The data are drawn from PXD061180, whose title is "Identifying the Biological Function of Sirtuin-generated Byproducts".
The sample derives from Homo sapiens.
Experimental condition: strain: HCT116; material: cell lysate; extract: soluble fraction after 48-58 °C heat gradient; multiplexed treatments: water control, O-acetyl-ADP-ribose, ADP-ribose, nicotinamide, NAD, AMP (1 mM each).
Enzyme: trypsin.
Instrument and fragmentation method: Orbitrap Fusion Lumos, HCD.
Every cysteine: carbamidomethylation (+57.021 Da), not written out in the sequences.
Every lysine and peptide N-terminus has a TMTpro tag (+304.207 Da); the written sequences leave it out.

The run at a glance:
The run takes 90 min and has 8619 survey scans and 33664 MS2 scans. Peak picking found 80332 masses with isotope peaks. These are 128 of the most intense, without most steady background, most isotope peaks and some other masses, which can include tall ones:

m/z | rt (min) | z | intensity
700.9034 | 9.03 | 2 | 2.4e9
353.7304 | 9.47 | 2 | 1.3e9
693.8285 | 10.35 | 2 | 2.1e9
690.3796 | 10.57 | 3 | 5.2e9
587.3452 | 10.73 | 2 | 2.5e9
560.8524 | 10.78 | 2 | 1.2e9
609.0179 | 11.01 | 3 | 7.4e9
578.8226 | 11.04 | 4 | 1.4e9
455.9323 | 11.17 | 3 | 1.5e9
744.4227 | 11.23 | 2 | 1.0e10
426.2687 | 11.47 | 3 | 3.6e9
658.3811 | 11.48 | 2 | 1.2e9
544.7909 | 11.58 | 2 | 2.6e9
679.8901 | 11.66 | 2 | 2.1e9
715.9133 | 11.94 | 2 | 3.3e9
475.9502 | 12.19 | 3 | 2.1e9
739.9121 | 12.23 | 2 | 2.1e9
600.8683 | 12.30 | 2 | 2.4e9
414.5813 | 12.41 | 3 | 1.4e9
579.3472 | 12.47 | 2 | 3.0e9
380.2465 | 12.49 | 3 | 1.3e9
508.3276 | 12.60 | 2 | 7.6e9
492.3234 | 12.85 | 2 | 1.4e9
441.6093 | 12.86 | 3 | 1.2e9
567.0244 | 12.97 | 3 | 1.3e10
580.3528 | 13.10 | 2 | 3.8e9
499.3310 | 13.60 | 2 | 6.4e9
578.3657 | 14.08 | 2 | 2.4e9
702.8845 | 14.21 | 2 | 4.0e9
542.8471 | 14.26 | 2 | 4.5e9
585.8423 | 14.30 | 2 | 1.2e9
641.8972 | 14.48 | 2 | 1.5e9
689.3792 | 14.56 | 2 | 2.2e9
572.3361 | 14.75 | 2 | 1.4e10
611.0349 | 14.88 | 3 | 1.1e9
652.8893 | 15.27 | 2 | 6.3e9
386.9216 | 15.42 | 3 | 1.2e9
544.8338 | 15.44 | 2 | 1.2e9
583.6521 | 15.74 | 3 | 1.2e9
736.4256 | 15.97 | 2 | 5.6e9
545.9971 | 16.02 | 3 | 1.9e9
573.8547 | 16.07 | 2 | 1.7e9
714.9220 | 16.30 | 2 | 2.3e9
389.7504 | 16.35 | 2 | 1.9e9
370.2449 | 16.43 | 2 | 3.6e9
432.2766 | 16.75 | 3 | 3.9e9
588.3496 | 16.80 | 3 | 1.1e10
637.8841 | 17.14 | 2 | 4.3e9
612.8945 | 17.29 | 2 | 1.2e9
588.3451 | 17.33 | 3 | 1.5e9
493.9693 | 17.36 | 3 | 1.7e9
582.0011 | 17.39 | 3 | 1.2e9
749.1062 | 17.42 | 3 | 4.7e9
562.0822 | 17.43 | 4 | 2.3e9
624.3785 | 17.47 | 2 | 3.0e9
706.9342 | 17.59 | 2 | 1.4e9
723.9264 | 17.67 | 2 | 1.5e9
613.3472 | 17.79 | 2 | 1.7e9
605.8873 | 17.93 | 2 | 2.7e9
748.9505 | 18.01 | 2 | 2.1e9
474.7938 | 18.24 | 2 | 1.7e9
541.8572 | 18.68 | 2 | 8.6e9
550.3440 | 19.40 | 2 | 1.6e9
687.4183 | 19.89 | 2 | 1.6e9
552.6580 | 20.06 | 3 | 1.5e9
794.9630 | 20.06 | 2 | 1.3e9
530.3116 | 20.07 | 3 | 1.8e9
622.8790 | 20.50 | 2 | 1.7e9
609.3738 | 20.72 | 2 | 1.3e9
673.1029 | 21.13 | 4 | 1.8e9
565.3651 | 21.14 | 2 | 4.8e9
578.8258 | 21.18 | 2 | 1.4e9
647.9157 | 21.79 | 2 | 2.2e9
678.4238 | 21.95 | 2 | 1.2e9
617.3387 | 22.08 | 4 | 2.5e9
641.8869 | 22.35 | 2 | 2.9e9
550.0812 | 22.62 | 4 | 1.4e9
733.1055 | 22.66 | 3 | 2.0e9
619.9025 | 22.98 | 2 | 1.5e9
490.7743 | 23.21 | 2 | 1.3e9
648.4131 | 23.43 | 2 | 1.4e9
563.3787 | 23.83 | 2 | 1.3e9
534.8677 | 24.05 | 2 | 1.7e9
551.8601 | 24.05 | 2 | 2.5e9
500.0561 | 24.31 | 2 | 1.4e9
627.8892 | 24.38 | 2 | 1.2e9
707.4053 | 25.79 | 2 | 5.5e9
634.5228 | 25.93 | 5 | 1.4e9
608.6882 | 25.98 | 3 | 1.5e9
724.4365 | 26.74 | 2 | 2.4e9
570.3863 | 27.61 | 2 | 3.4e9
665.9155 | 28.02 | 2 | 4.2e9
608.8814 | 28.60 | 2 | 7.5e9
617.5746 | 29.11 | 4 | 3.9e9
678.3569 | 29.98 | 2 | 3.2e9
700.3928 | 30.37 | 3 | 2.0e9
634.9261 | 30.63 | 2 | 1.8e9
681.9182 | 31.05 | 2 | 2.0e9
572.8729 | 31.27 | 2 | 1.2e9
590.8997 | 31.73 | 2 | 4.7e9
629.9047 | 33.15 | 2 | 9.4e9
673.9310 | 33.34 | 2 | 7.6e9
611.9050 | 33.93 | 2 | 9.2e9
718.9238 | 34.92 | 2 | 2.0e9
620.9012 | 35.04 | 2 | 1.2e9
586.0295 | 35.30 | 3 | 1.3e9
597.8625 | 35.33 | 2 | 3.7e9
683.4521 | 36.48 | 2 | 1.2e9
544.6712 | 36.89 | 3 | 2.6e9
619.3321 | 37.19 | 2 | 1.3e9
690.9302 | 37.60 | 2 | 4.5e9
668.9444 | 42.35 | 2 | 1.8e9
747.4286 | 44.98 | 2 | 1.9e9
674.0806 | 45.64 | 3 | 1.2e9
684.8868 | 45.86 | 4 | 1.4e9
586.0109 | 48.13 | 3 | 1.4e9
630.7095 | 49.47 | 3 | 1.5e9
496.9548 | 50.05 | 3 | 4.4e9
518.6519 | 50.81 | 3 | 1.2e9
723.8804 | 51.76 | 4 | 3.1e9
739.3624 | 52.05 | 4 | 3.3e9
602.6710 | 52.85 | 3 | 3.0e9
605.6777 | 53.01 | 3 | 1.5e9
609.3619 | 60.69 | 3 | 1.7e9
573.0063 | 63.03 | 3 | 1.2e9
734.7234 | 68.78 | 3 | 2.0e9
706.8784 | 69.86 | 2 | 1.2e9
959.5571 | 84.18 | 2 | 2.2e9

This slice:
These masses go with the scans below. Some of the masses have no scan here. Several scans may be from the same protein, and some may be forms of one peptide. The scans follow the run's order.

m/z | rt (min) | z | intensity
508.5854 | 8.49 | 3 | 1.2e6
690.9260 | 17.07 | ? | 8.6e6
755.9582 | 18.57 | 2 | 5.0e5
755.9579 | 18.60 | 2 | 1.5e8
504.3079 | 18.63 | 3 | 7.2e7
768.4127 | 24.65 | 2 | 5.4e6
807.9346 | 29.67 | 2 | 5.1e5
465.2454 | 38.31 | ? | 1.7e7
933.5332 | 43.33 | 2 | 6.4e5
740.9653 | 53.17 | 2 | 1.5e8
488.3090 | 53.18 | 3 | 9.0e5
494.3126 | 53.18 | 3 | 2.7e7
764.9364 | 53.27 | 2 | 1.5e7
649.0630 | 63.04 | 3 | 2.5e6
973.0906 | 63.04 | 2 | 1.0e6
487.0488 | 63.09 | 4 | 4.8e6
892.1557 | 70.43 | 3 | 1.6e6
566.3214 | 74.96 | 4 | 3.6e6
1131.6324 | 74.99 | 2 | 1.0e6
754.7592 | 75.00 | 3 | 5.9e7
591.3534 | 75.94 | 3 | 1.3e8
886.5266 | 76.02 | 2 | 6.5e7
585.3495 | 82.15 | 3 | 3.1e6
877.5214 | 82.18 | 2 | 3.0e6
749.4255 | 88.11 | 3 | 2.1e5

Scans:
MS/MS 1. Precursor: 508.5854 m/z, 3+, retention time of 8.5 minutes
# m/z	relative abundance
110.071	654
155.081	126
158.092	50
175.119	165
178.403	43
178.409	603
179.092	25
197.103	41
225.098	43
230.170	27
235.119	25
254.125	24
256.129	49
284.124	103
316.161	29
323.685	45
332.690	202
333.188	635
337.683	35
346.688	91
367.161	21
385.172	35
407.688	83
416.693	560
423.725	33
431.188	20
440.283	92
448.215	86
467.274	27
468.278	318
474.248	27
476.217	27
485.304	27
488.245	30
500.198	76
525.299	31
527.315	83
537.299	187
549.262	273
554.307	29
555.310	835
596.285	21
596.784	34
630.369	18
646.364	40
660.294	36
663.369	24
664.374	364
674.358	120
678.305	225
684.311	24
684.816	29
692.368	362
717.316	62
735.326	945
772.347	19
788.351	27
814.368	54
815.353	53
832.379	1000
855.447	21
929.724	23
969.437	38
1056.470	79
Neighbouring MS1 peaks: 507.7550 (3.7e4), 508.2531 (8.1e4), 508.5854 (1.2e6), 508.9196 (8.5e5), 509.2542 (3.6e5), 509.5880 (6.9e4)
Best match: YSHPGETDGTR
Confidence: secure, 99%
Alternative assignments: nothing close
From: Protein mono-ADP-ribosyltransferase PARP4 (PARP4, Q9UKK3)
Assignments:
y8 832.38
y7 735.33
b2 555.31
immonium H 110.07
y3 333.19
y8++ 416.69
a3 664.37
b3 692.37
b1 468.28
y5 549.26
y6 678.31
b2-H2O 537.30
y1 175.12
int. PG 155.08
b3-H2O 674.36
int. PGE 284.12
a1 440.28
b3++ 346.69
y4 448.22
y8-H2O++ 407.69
a2 527.32
y10 1056.47
int. PGETD 500.20
y7-H2O 717.32
y8-H2O 814.37
y8-NH3 815.35
y1-NH3 158.09
int. SH 225.10
int. SH-CO 197.10
y9 969.44
y6-H2O 660.29
b3-H2O++ 337.68
int. PGET 385.17
b5++ 423.73
b6++ 488.25
y3-NH3 316.16
y9-H2O++ 476.22
int. HP 235.12
b8++ 596.29
y4-NH3 431.19

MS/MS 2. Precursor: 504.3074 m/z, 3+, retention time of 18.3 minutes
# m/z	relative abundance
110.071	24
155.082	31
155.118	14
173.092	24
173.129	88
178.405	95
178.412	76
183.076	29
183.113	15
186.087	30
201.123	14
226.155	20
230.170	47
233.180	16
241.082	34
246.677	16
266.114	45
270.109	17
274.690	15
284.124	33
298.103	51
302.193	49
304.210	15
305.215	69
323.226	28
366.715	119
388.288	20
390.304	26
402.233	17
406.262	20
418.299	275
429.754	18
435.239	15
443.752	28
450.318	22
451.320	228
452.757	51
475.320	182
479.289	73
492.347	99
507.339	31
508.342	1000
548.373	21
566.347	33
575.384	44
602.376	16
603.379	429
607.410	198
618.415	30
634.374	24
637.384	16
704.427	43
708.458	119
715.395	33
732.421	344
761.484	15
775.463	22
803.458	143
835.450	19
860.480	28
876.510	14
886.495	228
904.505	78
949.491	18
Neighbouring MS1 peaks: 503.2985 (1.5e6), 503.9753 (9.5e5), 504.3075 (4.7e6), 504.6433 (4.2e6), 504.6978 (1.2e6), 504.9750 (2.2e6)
Best match: LGQEATVGK
Confidence: secure, 99%
Alternative assignments: nothing close
From: ATP-citrate synthase (ACLY, P53396)
Assignments:
y2 508.34
b3 603.38
b4 732.42
b1 418.30
y1 451.32
b6-H2O 886.50
y3 607.41
b2 475.32
b5 803.46
y4 708.46
int. TV-CO 173.13
b6 904.51
intact tag 305.22
a3 575.38
a4 704.43
b4-NH3 715.40
int. AT-H2O 155.08
int. GQ 186.09
a1 390.30
int. AT 173.09
a5 775.46
y3++ 304.21
int. TV-H2O 183.11
y5-H2O 761.48
int. TV 201.12
a6 876.51

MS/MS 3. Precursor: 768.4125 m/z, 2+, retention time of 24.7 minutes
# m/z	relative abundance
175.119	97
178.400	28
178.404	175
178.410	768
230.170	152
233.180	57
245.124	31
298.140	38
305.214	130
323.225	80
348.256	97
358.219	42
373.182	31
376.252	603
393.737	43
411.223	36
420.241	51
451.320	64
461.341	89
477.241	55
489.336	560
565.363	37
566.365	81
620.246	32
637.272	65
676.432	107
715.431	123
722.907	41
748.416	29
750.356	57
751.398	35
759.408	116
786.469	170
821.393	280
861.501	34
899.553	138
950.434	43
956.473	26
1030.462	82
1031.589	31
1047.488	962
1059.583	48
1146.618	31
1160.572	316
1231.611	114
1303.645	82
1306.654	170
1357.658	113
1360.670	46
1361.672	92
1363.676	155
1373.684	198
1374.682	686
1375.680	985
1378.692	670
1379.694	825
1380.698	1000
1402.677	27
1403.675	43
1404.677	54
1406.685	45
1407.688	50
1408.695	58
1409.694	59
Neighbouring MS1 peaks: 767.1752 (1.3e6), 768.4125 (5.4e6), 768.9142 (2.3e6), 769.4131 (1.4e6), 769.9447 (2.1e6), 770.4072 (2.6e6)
Best match: ALPEALCSQSR
Confidence: secure, 99%
Alternative assignments: nothing close
From: Protein mono-ADP-ribosyltransferase PARP4 (PARP4, Q9UKK3)
Assignments:
y9 1047.49
b1 376.25
b2 489.34
y10 1160.57
y7 821.39
b5 786.47
b6 899.55
intact tag 305.21
b4 715.43
p-H2O++ 759.41
y1 175.12
a1 348.26
a2 461.34
y9-NH3 1030.46
y5 637.27
y6 750.36
y4 477.24
b7 1059.58
y8 950.43
int. PEA 298.14
int. LPEA 411.22
y5-NH3 620.25
y2-NH3 245.12
y3-NH3 373.18
a7 1031.59
b8 1146.62

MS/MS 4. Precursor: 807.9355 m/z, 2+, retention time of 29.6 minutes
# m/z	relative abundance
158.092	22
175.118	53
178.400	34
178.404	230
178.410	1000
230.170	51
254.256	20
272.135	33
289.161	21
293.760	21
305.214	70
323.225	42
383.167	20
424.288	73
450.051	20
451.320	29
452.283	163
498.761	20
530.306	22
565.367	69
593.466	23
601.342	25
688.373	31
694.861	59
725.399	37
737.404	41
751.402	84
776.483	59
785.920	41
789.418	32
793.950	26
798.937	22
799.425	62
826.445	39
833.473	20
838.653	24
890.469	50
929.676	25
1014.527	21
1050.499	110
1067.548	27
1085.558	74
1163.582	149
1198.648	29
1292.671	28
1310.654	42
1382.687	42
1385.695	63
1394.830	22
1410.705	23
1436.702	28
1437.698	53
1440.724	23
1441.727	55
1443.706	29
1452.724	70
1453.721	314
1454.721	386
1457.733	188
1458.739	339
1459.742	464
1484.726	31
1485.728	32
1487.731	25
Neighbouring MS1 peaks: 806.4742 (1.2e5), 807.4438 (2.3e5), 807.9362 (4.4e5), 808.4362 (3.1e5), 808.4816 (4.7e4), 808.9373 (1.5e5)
Best match: FICTTSAIQNR
Confidence: secure, 99%
Alternative assignments: nothing close
From: ATP-citrate synthase (ACLY, P53396)
Assignments:
b1 452.28
y10 1163.58
y9 1050.50
b7 1085.56
a1 424.29
intact tag 305.21
b2 565.37
p-NH3++ 799.43
y1 175.12
y8 890.47
b4 826.45
b3 725.40
y2-NH3 272.14
y7 789.42
y6 688.37
b8 1198.65
b7-H2O 1067.55
y5 601.34
p-H2O++ 798.94
y1-NH3 158.09
y4 530.31
y2 289.16
b6 1014.53

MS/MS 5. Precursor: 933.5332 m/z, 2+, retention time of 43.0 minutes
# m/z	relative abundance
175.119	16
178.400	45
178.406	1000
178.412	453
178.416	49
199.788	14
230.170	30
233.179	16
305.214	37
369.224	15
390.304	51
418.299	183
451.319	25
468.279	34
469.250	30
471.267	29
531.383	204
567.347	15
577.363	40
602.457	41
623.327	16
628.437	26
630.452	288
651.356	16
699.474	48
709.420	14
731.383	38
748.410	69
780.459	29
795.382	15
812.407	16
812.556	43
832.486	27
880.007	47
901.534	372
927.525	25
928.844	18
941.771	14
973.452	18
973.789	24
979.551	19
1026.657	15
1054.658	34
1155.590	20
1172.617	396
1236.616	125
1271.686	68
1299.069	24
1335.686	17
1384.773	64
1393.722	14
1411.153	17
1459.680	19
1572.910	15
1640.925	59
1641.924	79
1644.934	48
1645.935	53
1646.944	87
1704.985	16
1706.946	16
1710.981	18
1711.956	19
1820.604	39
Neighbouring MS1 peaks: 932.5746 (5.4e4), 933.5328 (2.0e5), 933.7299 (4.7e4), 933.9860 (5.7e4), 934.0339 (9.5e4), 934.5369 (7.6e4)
Best match: LLVPQAQPPM(ox)PAQR
Confidence: probable, 90%
Alternative assignments: nothing close
From: SWI/SNF-related matrix-associated actin-dependent regulator of chromatin subfamily D member 2 (SMARCD2, Q92925)
Assignments:
y11-CH4SO 1172.62
p-CH4SO++ 901.53
b3 630.45
b2 531.38
b1 418.30
y11 1236.62
y7-CH4SO 748.41
y12-CH4SO 1271.69
y13-CH4SO 1384.77
a1 390.30
a3 602.46
intact tag 305.21
b7 1054.66
y4 471.27
y12 1335.69
y7 812.41
y1 175.12
y6-CH4SO 651.36
y7-NH3 795.38
a7 1026.66

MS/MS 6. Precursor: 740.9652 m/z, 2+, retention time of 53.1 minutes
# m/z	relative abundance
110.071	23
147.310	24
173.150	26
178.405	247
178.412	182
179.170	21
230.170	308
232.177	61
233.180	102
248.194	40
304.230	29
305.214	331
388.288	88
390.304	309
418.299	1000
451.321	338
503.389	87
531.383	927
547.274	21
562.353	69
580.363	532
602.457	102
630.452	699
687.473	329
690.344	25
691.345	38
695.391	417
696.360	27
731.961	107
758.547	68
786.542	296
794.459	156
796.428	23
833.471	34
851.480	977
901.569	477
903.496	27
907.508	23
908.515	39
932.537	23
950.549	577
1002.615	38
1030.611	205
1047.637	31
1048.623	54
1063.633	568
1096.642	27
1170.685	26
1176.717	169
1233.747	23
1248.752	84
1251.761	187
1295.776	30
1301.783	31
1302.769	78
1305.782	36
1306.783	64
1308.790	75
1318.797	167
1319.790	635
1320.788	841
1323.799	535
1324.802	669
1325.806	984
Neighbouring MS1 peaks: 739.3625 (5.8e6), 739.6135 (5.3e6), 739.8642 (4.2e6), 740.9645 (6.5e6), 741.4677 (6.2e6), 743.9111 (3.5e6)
Best match: LLVGVDEK
Confidence: secure, 99%
Alternative assignments: nothing close
From: ATP-citrate synthase (ACLY, P53396)
Assignments:
b1 418.30
y5 851.48
b2 531.38
b3 630.45
y6 950.55
y7 1063.63
y2 580.36
b6 901.57
y3 695.39
y1 451.32
intact tag 305.21
b4 687.47
a1 390.30
b5 786.54
b7 1030.61
y4 794.46
p-H2O++ 731.96
a3 602.46
a2 503.39
y2-H2O 562.35
a5 758.55
a7 1002.62
y5-H2O 833.47
y6-H2O 932.54

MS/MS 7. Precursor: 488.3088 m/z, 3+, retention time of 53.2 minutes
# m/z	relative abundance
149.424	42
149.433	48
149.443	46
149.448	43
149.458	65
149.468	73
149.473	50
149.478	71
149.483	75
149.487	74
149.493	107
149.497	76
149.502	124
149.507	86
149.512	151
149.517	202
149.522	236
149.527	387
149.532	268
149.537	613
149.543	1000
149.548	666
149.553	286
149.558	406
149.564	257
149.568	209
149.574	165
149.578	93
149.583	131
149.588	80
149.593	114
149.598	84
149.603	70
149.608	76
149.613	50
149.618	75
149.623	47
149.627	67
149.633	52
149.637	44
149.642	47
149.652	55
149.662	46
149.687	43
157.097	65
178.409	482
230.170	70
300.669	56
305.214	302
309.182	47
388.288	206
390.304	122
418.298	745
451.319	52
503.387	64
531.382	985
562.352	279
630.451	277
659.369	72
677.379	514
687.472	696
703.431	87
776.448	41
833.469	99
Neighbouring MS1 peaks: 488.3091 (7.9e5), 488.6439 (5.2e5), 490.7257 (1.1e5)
Best match: LLVGVDE(-h2o)K
Confidence: uncertain, 50%
Alternative assignments: LLVGVD(-h2o)EK [uncertain, 40%]
Positional isomers that this scan does not fully resolve.
From: ATP-citrate synthase (ACLY, P53396)
Assignments (first sequence):
b2 531.38
b1 418.30
b4 687.47
y3 677.38
intact tag 305.21
y2 562.35
b3 630.45
a1 390.30
y5 833.47
y3-H2O 659.37
a2 503.39
y1 451.32
y4 776.45

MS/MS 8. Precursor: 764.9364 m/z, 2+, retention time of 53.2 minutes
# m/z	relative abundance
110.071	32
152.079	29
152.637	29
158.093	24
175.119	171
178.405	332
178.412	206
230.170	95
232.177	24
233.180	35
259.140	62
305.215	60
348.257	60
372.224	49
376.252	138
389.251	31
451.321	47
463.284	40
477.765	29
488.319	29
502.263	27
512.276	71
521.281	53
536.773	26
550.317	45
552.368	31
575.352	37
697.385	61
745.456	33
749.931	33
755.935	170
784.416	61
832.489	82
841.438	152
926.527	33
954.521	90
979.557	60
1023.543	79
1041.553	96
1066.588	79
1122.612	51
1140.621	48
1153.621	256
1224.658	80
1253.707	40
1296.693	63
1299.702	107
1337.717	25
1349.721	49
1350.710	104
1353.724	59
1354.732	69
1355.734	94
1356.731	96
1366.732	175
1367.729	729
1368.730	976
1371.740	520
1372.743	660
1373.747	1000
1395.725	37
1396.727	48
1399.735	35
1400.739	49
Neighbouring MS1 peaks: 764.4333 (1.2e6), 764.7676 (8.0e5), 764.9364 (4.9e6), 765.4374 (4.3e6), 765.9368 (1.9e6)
Best match: ASSFSGISVLTR
Confidence: secure, 99%
Alternative assignments: nothing close
From: R3H domain-containing protein 1 (R3HDM1, Q15032)
Assignments:
y11 1153.62
y1 175.12
p-H2O++ 755.94
b6 841.44
b1 376.25
b8 1041.55
b7 954.52
y8 832.49
y10 1066.59
b8-H2O 1023.54
y2-NH3 259.14
b5 784.42
b4 697.39
a1 348.26
y9 979.56
intact tag 305.22
b9-H2O 1122.61
y3-NH3 372.22
b9 1140.62
b3 550.32
b2 463.28
b10 1253.71
y5 575.35
a7 926.53
y7 745.46
y3 389.25
y4 488.32
y1-NH3 158.09

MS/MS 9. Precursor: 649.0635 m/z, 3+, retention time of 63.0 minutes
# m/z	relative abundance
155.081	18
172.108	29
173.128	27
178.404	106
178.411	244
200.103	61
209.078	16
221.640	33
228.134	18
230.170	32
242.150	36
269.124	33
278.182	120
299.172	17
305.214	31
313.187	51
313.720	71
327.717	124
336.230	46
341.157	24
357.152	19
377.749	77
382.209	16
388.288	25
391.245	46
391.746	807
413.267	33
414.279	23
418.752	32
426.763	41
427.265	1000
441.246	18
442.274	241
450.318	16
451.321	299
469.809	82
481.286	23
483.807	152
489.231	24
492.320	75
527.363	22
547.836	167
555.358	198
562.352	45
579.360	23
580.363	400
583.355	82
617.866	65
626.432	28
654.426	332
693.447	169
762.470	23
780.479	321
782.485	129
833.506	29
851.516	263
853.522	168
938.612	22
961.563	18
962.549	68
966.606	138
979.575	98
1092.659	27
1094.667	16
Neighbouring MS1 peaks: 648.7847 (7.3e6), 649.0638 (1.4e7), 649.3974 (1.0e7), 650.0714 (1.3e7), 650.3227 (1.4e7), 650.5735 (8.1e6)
Best match: HLVQALQASLEK
Confidence: secure, 99%
Alternative assignments: nothing close
From: Golgin subfamily A member 3 (GOLGA3, Q08378)
Assignments:
b5++ 427.27
b4++ 391.75
y2 580.36
b3 654.43
y4 780.48
y1 451.32
y5 851.52
b1 442.27
b2 555.36
y3 693.45
b5 853.52
b7++ 547.84
b6++ 483.81
b6 966.61
b4 782.49
b3++ 327.72
b2++ 278.18
y6 979.58
b8++ 583.36
y6-NH3 962.55
b9-H2O++ 617.87
int. QA 200.10
int. QAL 313.19
y2-H2O 562.35
int. LQ 242.15
b1++ 221.64
b5-NH3++ 418.75
intact tag 305.21
y5-H2O 833.51
int. QA-CO 172.11
a3 626.43
y7 1092.66
y6-H2O++ 481.29
y4-H2O 762.47
a1 414.28
a6 938.61
a2 527.36
y6-H2O 961.56
int. VQ 228.13
int. QALQ 441.25
int. VQA 299.17
b7 1094.67

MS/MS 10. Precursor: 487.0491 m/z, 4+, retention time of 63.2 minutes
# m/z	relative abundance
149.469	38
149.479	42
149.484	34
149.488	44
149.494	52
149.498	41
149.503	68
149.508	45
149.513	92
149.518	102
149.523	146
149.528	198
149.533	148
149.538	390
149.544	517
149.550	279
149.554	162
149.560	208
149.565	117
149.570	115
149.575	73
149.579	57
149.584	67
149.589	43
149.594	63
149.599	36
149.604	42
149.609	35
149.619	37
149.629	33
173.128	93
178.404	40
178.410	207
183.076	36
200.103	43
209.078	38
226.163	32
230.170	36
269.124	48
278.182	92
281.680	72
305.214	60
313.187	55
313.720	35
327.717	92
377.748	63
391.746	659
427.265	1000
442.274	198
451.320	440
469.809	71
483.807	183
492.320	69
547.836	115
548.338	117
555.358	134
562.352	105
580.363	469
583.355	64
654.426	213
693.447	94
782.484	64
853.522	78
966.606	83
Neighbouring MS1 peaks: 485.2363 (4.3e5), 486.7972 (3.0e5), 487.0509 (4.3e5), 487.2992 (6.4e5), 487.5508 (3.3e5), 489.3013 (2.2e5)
Same neutral mass as scan 9, in a different charge state and at about the same time. Recurring here: that scan's b5++, b6, b6++, b7++, b8++, y1, y2 and y3.
Best match: HLVQALQASLEK
Confidence: secure, 99%
Alternative assignments: nothing close
From: Golgin subfamily A member 3 (GOLGA3, Q08378)
Assignments:
b5++ 427.27
b4++ 391.75
y2 580.36
y1 451.32
b3 654.43
b1 442.27
b6++ 483.81
b2 555.36
b7++ isotope 548.34
b7++ 547.84
y2-H2O 562.35
y3 693.45
b3++ 327.72
b2++ 278.18
b6 966.61
b5 853.52
y2-H2O++ 281.68
b8++ 583.36
b4 782.48
intact tag 305.21
int. QAL 313.19
int. QA 200.10
y1++ 226.16

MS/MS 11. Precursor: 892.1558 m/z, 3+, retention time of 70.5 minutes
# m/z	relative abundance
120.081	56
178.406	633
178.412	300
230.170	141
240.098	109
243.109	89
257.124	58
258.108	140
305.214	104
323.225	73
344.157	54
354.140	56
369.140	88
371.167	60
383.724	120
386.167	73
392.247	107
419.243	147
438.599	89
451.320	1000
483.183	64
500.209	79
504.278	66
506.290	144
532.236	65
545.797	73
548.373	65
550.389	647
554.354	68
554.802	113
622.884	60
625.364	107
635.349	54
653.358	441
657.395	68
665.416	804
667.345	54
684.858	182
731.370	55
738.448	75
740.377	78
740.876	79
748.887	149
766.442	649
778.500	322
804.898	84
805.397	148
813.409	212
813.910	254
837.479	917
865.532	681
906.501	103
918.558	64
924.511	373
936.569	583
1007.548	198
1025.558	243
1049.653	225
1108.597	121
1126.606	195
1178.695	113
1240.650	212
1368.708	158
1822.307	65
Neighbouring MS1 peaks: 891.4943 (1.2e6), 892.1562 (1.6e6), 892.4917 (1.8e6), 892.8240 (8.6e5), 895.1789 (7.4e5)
Best match: SNFLASTTNQQEIASLDVK
Confidence: secure, 99%
Alternative assignments: nothing close
From: SWI/SNF-related matrix-associated actin-dependent regulator of chromatin subfamily D member 2 (SMARCD2, Q92925)
Assignments:
y1 451.32
b5 837.48
y3 665.42
y5 865.53
b4 766.44
y2 550.39
y6 936.57
b3 653.36
b6 924.51
y4 778.50
b7 1025.56
y7 1049.65
b9 1240.65
b7-H2O 1007.55
b8 1126.61
b10 1368.71
b2 506.29
int. QE 258.11
b8-H2O 1108.60
y8 1178.70
int. QE-H2O 240.10
a3 625.36
b1 392.25
intact tag 305.21
b6-H2O 906.50
int. NQ 243.11
int. NQQE 500.21
a4 738.45
int. QQE 386.17
y6-H2O 918.56
int. NQQ 371.17
int. QQ 257.12
immonium F 120.08
b3-H2O 635.35
int. TNQ 344.16

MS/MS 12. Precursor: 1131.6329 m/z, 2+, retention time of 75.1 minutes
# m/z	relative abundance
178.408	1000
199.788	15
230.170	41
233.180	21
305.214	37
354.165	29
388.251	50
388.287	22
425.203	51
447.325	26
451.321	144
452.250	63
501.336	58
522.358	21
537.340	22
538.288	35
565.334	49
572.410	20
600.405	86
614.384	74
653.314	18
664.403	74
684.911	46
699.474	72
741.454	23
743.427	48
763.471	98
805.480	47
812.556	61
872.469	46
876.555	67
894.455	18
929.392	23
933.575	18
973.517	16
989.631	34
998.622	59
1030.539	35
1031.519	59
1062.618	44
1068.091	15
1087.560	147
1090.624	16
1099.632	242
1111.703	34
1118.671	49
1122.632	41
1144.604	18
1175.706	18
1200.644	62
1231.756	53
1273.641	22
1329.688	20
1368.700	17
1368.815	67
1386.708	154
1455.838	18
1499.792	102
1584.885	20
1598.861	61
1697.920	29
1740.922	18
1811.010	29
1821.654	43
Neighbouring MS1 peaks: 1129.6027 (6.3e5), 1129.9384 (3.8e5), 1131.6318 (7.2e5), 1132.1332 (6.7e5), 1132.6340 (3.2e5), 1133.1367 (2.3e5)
Best match: M(ox)IVVLGEIGGTEEYK
Confidence: secure, 99%
Alternative assignments: nothing close
From: ATP-citrate synthase (ACLY, P53396)
Assignments:
p-CH4SO++ 1099.63
y10 1386.71
y7 1087.56
y1 451.32
y11 1499.79
b4 763.47
b3-CH4SO 600.41
b3 664.40
y2 614.38
b4-CH4SO 699.47
b5 876.56
b1 452.25
y8 1200.64
b5-CH4SO 812.56
y12 1598.86
b7-CH4SO 998.62
b2-CH4SO 501.34
b2 565.33
y3 743.43
y4 872.47
b7 1062.62
p-H2O++ 1122.63
intact tag 305.21
y6 1030.54
b8-CH4SO 1111.70
y13 1697.92
y14 1811.01
a2 537.34
b13-CH4SO 1584.89
y9 1329.69
b6 933.58
b8 1175.71
b12-CH4SO 1455.84
y10-H2O 1368.70
y5 973.52

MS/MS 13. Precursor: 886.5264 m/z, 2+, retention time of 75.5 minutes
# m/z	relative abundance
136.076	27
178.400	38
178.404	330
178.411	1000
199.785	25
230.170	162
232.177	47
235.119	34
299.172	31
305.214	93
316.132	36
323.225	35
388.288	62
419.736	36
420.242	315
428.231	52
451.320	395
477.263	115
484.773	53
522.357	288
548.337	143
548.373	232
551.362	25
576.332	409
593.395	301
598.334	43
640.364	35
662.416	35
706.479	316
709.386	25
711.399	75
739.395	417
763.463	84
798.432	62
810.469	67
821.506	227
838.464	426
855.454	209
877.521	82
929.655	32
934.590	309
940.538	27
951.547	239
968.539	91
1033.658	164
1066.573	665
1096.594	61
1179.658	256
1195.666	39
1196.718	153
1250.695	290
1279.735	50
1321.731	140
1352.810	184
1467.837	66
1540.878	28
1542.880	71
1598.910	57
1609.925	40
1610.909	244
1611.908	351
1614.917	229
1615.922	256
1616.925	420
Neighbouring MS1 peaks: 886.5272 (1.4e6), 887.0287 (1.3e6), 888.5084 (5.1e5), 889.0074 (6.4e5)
Best match: DGVYVLDLAAK
Confidence: secure, 99%
Alternative assignments: nothing close
From: ATP-citrate synthase (ACLY, P53396)
Assignments:
b7 1066.57
b5 838.46
b4 739.40
b3 576.33
y1 451.32
y4 706.48
b1 420.24
y6 934.59
y3 593.40
b9 1250.70
y2 522.36
b8 1179.66
b6 951.55
y5 821.51
y10 1352.81
y7 1033.66
y8 1196.72
a3 548.34
b10 1321.73
b2 477.26
intact tag 305.21
p-H2O++ 877.52
a4 711.40
a5 810.47
immonium Y 136.08

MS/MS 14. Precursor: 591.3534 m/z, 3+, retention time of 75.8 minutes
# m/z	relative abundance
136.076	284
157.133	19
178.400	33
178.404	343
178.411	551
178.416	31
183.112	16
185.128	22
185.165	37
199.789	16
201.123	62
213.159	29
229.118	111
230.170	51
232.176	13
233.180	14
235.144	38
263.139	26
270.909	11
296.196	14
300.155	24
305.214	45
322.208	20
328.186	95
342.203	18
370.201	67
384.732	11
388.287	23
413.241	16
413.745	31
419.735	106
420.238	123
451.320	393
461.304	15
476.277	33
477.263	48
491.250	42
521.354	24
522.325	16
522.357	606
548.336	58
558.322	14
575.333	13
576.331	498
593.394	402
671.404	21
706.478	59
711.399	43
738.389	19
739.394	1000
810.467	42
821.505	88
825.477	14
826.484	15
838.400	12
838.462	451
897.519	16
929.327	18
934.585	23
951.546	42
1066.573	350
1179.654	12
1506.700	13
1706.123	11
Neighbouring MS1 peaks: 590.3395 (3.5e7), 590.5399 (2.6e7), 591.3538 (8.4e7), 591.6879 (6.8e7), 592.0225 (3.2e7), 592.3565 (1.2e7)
Same neutral mass as scan 13, in a different charge state and at about the same time. Recurring here: that scan's b7, b8, y1, y2, y3, y4, y5 and y6.
Best match: DGVYVLDLAAK
Confidence: secure, 99%
Alternative assignments: nothing close
From: ATP-citrate synthase (ACLY, P53396)
Assignments:
b4 739.39
y2 522.36
b3 576.33
b5 838.46
y3 593.39
y1 451.32
b7 1066.57
immonium Y 136.08
b1 420.24
int. LD 229.12
int. VLD 328.19
y5 821.51
int. LD-CO 201.12
y4 706.48
a3 548.34
b2 477.26
intact tag 305.21
a4 711.40
b6 951.55
int. YVLD 491.25
a5 810.47
int. VY-CO 235.14
int. VL-CO 185.17
int. VL 213.16
int. VY 263.14
int. DLA 300.16
y6 934.59
int. LA 185.13
int. LA-CO 157.13
int. LDL 342.20
int. LDLA 413.24
b3-H2O 558.32
b8 1179.65

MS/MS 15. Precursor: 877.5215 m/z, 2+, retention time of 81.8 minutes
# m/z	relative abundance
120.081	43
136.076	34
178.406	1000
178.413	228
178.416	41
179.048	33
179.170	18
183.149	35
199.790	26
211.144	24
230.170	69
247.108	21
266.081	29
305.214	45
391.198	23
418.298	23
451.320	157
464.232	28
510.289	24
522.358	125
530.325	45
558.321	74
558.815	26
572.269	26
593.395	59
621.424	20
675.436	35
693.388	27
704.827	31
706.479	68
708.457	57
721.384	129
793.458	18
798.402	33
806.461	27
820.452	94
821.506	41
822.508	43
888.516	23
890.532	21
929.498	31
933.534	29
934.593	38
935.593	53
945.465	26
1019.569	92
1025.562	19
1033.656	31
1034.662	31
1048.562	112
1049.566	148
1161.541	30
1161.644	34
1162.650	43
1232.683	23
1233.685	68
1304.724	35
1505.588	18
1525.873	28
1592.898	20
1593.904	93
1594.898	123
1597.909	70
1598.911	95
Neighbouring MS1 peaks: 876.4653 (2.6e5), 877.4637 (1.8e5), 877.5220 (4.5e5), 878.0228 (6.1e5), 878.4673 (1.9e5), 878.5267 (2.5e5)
Against scan 13, this peptide measures about 18.01 Da lighter. Recurring here: scan 13's y1, y2, y3, y4, y5, y6 and y7. Shifted by that mass: that scan's b3 to 558.32, b4 to 721.38, b5 to 820.45, b6 to 933.53, b7 to 1048.56.
Best match: D(-h2o)GVYVLDLAAK
Confidence: probable, 85%
Alternative assignments: nothing close
From: ATP-citrate synthase (ACLY, P53396)
Assignments:
y1 451.32
b4 721.38
y2 522.36
b7 1048.56
b5 820.45
b3 558.32
y4 706.48
y3 593.40
a3 530.33
intact tag 305.21
y5 isotope 822.51
b8 isotope 1162.65
y5 821.51
y6 934.59
immonium Y 136.08
b8 1161.64
y7 isotope 1034.66
y7 1033.66
b6 933.53
a4 693.39
b9 1232.68

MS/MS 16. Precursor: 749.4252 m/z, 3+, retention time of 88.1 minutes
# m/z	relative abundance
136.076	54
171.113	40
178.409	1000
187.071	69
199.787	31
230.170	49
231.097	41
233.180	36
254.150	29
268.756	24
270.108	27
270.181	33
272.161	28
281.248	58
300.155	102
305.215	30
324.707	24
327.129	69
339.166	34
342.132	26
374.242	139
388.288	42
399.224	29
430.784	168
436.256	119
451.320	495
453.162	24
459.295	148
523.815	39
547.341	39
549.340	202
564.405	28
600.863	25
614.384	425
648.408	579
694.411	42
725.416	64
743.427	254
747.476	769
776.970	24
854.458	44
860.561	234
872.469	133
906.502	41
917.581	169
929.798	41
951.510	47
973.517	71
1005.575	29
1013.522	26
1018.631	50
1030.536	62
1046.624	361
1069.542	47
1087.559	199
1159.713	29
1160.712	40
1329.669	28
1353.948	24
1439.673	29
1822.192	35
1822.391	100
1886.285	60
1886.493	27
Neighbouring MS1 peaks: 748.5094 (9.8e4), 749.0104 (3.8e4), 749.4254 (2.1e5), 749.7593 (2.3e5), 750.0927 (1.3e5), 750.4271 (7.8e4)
Against scan 12, the neutral mass is about 16.00 Da lighter. Shared peaks include that scan's y1, y2, y3, y4, y5, y6 and y7. Moved by the same mass: that scan's b1 to 436.26, b2 to 549.34, b3 to 648.41, b4 to 747.48, b5 to 860.56.
Best match: MIVVLGEIGGTEEYK
Confidence: secure, 99%
Alternative assignments: nothing close
From: ATP-citrate synthase (ACLY, P53396)
Assignments:
b4 747.48
b3 648.41
y1 451.32
y2 614.38
b7 1046.62
y3 743.43
b5 860.56
b2 549.34
y7 1087.56
b6 917.58
y4 872.47
b1 436.26
int. LGE 300.16
y5 973.52
int. GE 187.07
y3-H2O 725.42
y6 1030.54
immonium Y 136.08
a7 1018.63
y7-H2O 1069.54
y4-H2O 854.46
int. TE 231.10
b8 isotope 1160.71
int. LG 171.11
int. VLG 270.18
intact tag 305.22
int. VLGE 399.22
b8 1159.71

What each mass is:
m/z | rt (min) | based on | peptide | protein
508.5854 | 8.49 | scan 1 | YSHPGETDGTR | PARP4
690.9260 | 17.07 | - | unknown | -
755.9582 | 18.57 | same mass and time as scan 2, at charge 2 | LGQEATVGK | ACLY
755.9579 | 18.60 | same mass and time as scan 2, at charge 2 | LGQEATVGK | ACLY
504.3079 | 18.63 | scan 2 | LGQEATVGK | ACLY
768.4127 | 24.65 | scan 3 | ALPEALCSQSR | PARP4
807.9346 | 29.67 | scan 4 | FICTTSAIQNR | ACLY
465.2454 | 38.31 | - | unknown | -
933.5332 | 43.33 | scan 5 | LLVPQAQPPM(ox)PAQR | SMARCD2
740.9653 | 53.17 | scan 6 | LLVGVDEK | ACLY
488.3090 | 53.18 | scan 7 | LLVGVDE(-h2o)K (site uncertain) | ACLY
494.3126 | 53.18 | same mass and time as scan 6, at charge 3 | LLVGVDEK | ACLY
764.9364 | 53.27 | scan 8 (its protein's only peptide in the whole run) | ASSFSGISVLTR | R3HDM1 (rests on one peptide)
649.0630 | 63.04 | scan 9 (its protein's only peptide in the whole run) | HLVQALQASLEK | GOLGA3 (rests on one peptide)
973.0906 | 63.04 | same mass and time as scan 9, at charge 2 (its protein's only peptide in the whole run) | HLVQALQASLEK | GOLGA3 (rests on one peptide)
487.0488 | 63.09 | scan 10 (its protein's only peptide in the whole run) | HLVQALQASLEK | GOLGA3 (rests on one peptide)
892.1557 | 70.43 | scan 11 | SNFLASTTNQQEIASLDVK | SMARCD2
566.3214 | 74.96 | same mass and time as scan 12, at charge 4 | M(ox)IVVLGEIGGTEEYK | ACLY
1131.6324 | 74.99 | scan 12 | M(ox)IVVLGEIGGTEEYK | ACLY
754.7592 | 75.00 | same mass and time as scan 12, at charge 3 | M(ox)IVVLGEIGGTEEYK | ACLY
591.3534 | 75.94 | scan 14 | DGVYVLDLAAK | ACLY
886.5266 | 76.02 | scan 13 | DGVYVLDLAAK | ACLY
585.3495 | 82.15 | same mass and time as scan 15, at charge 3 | D(-h2o)GVYVLDLAAK | ACLY
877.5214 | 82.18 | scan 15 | D(-h2o)GVYVLDLAAK | ACLY
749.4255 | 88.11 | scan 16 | MIVVLGEIGGTEEYK | ACLY

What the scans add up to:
- Scans 1 and 3: 2 peptides of Protein mono-ADP-ribosyltransferase PARP4 (PARP4, Q9UKK3). These scans cover residues 488-498 and 1482-1492 of its 1724 residues.
- Scans 2, 4, 6, 7, 12, 13, 14, 15 and 16: 5 peptides of ATP-citrate synthase (ACLY, P53396). These scans cover residues 18-28, 89-97, 152-159, 210-220 and 712-726 of its 1101 residues.
- Scans 5 and 11: 2 peptides of SWI/SNF-related matrix-associated actin-dependent regulator of chromatin subfamily D member 2 (SMARCD2, Q92925). These scans cover residues 119-132 and 421-439 of its 531 residues.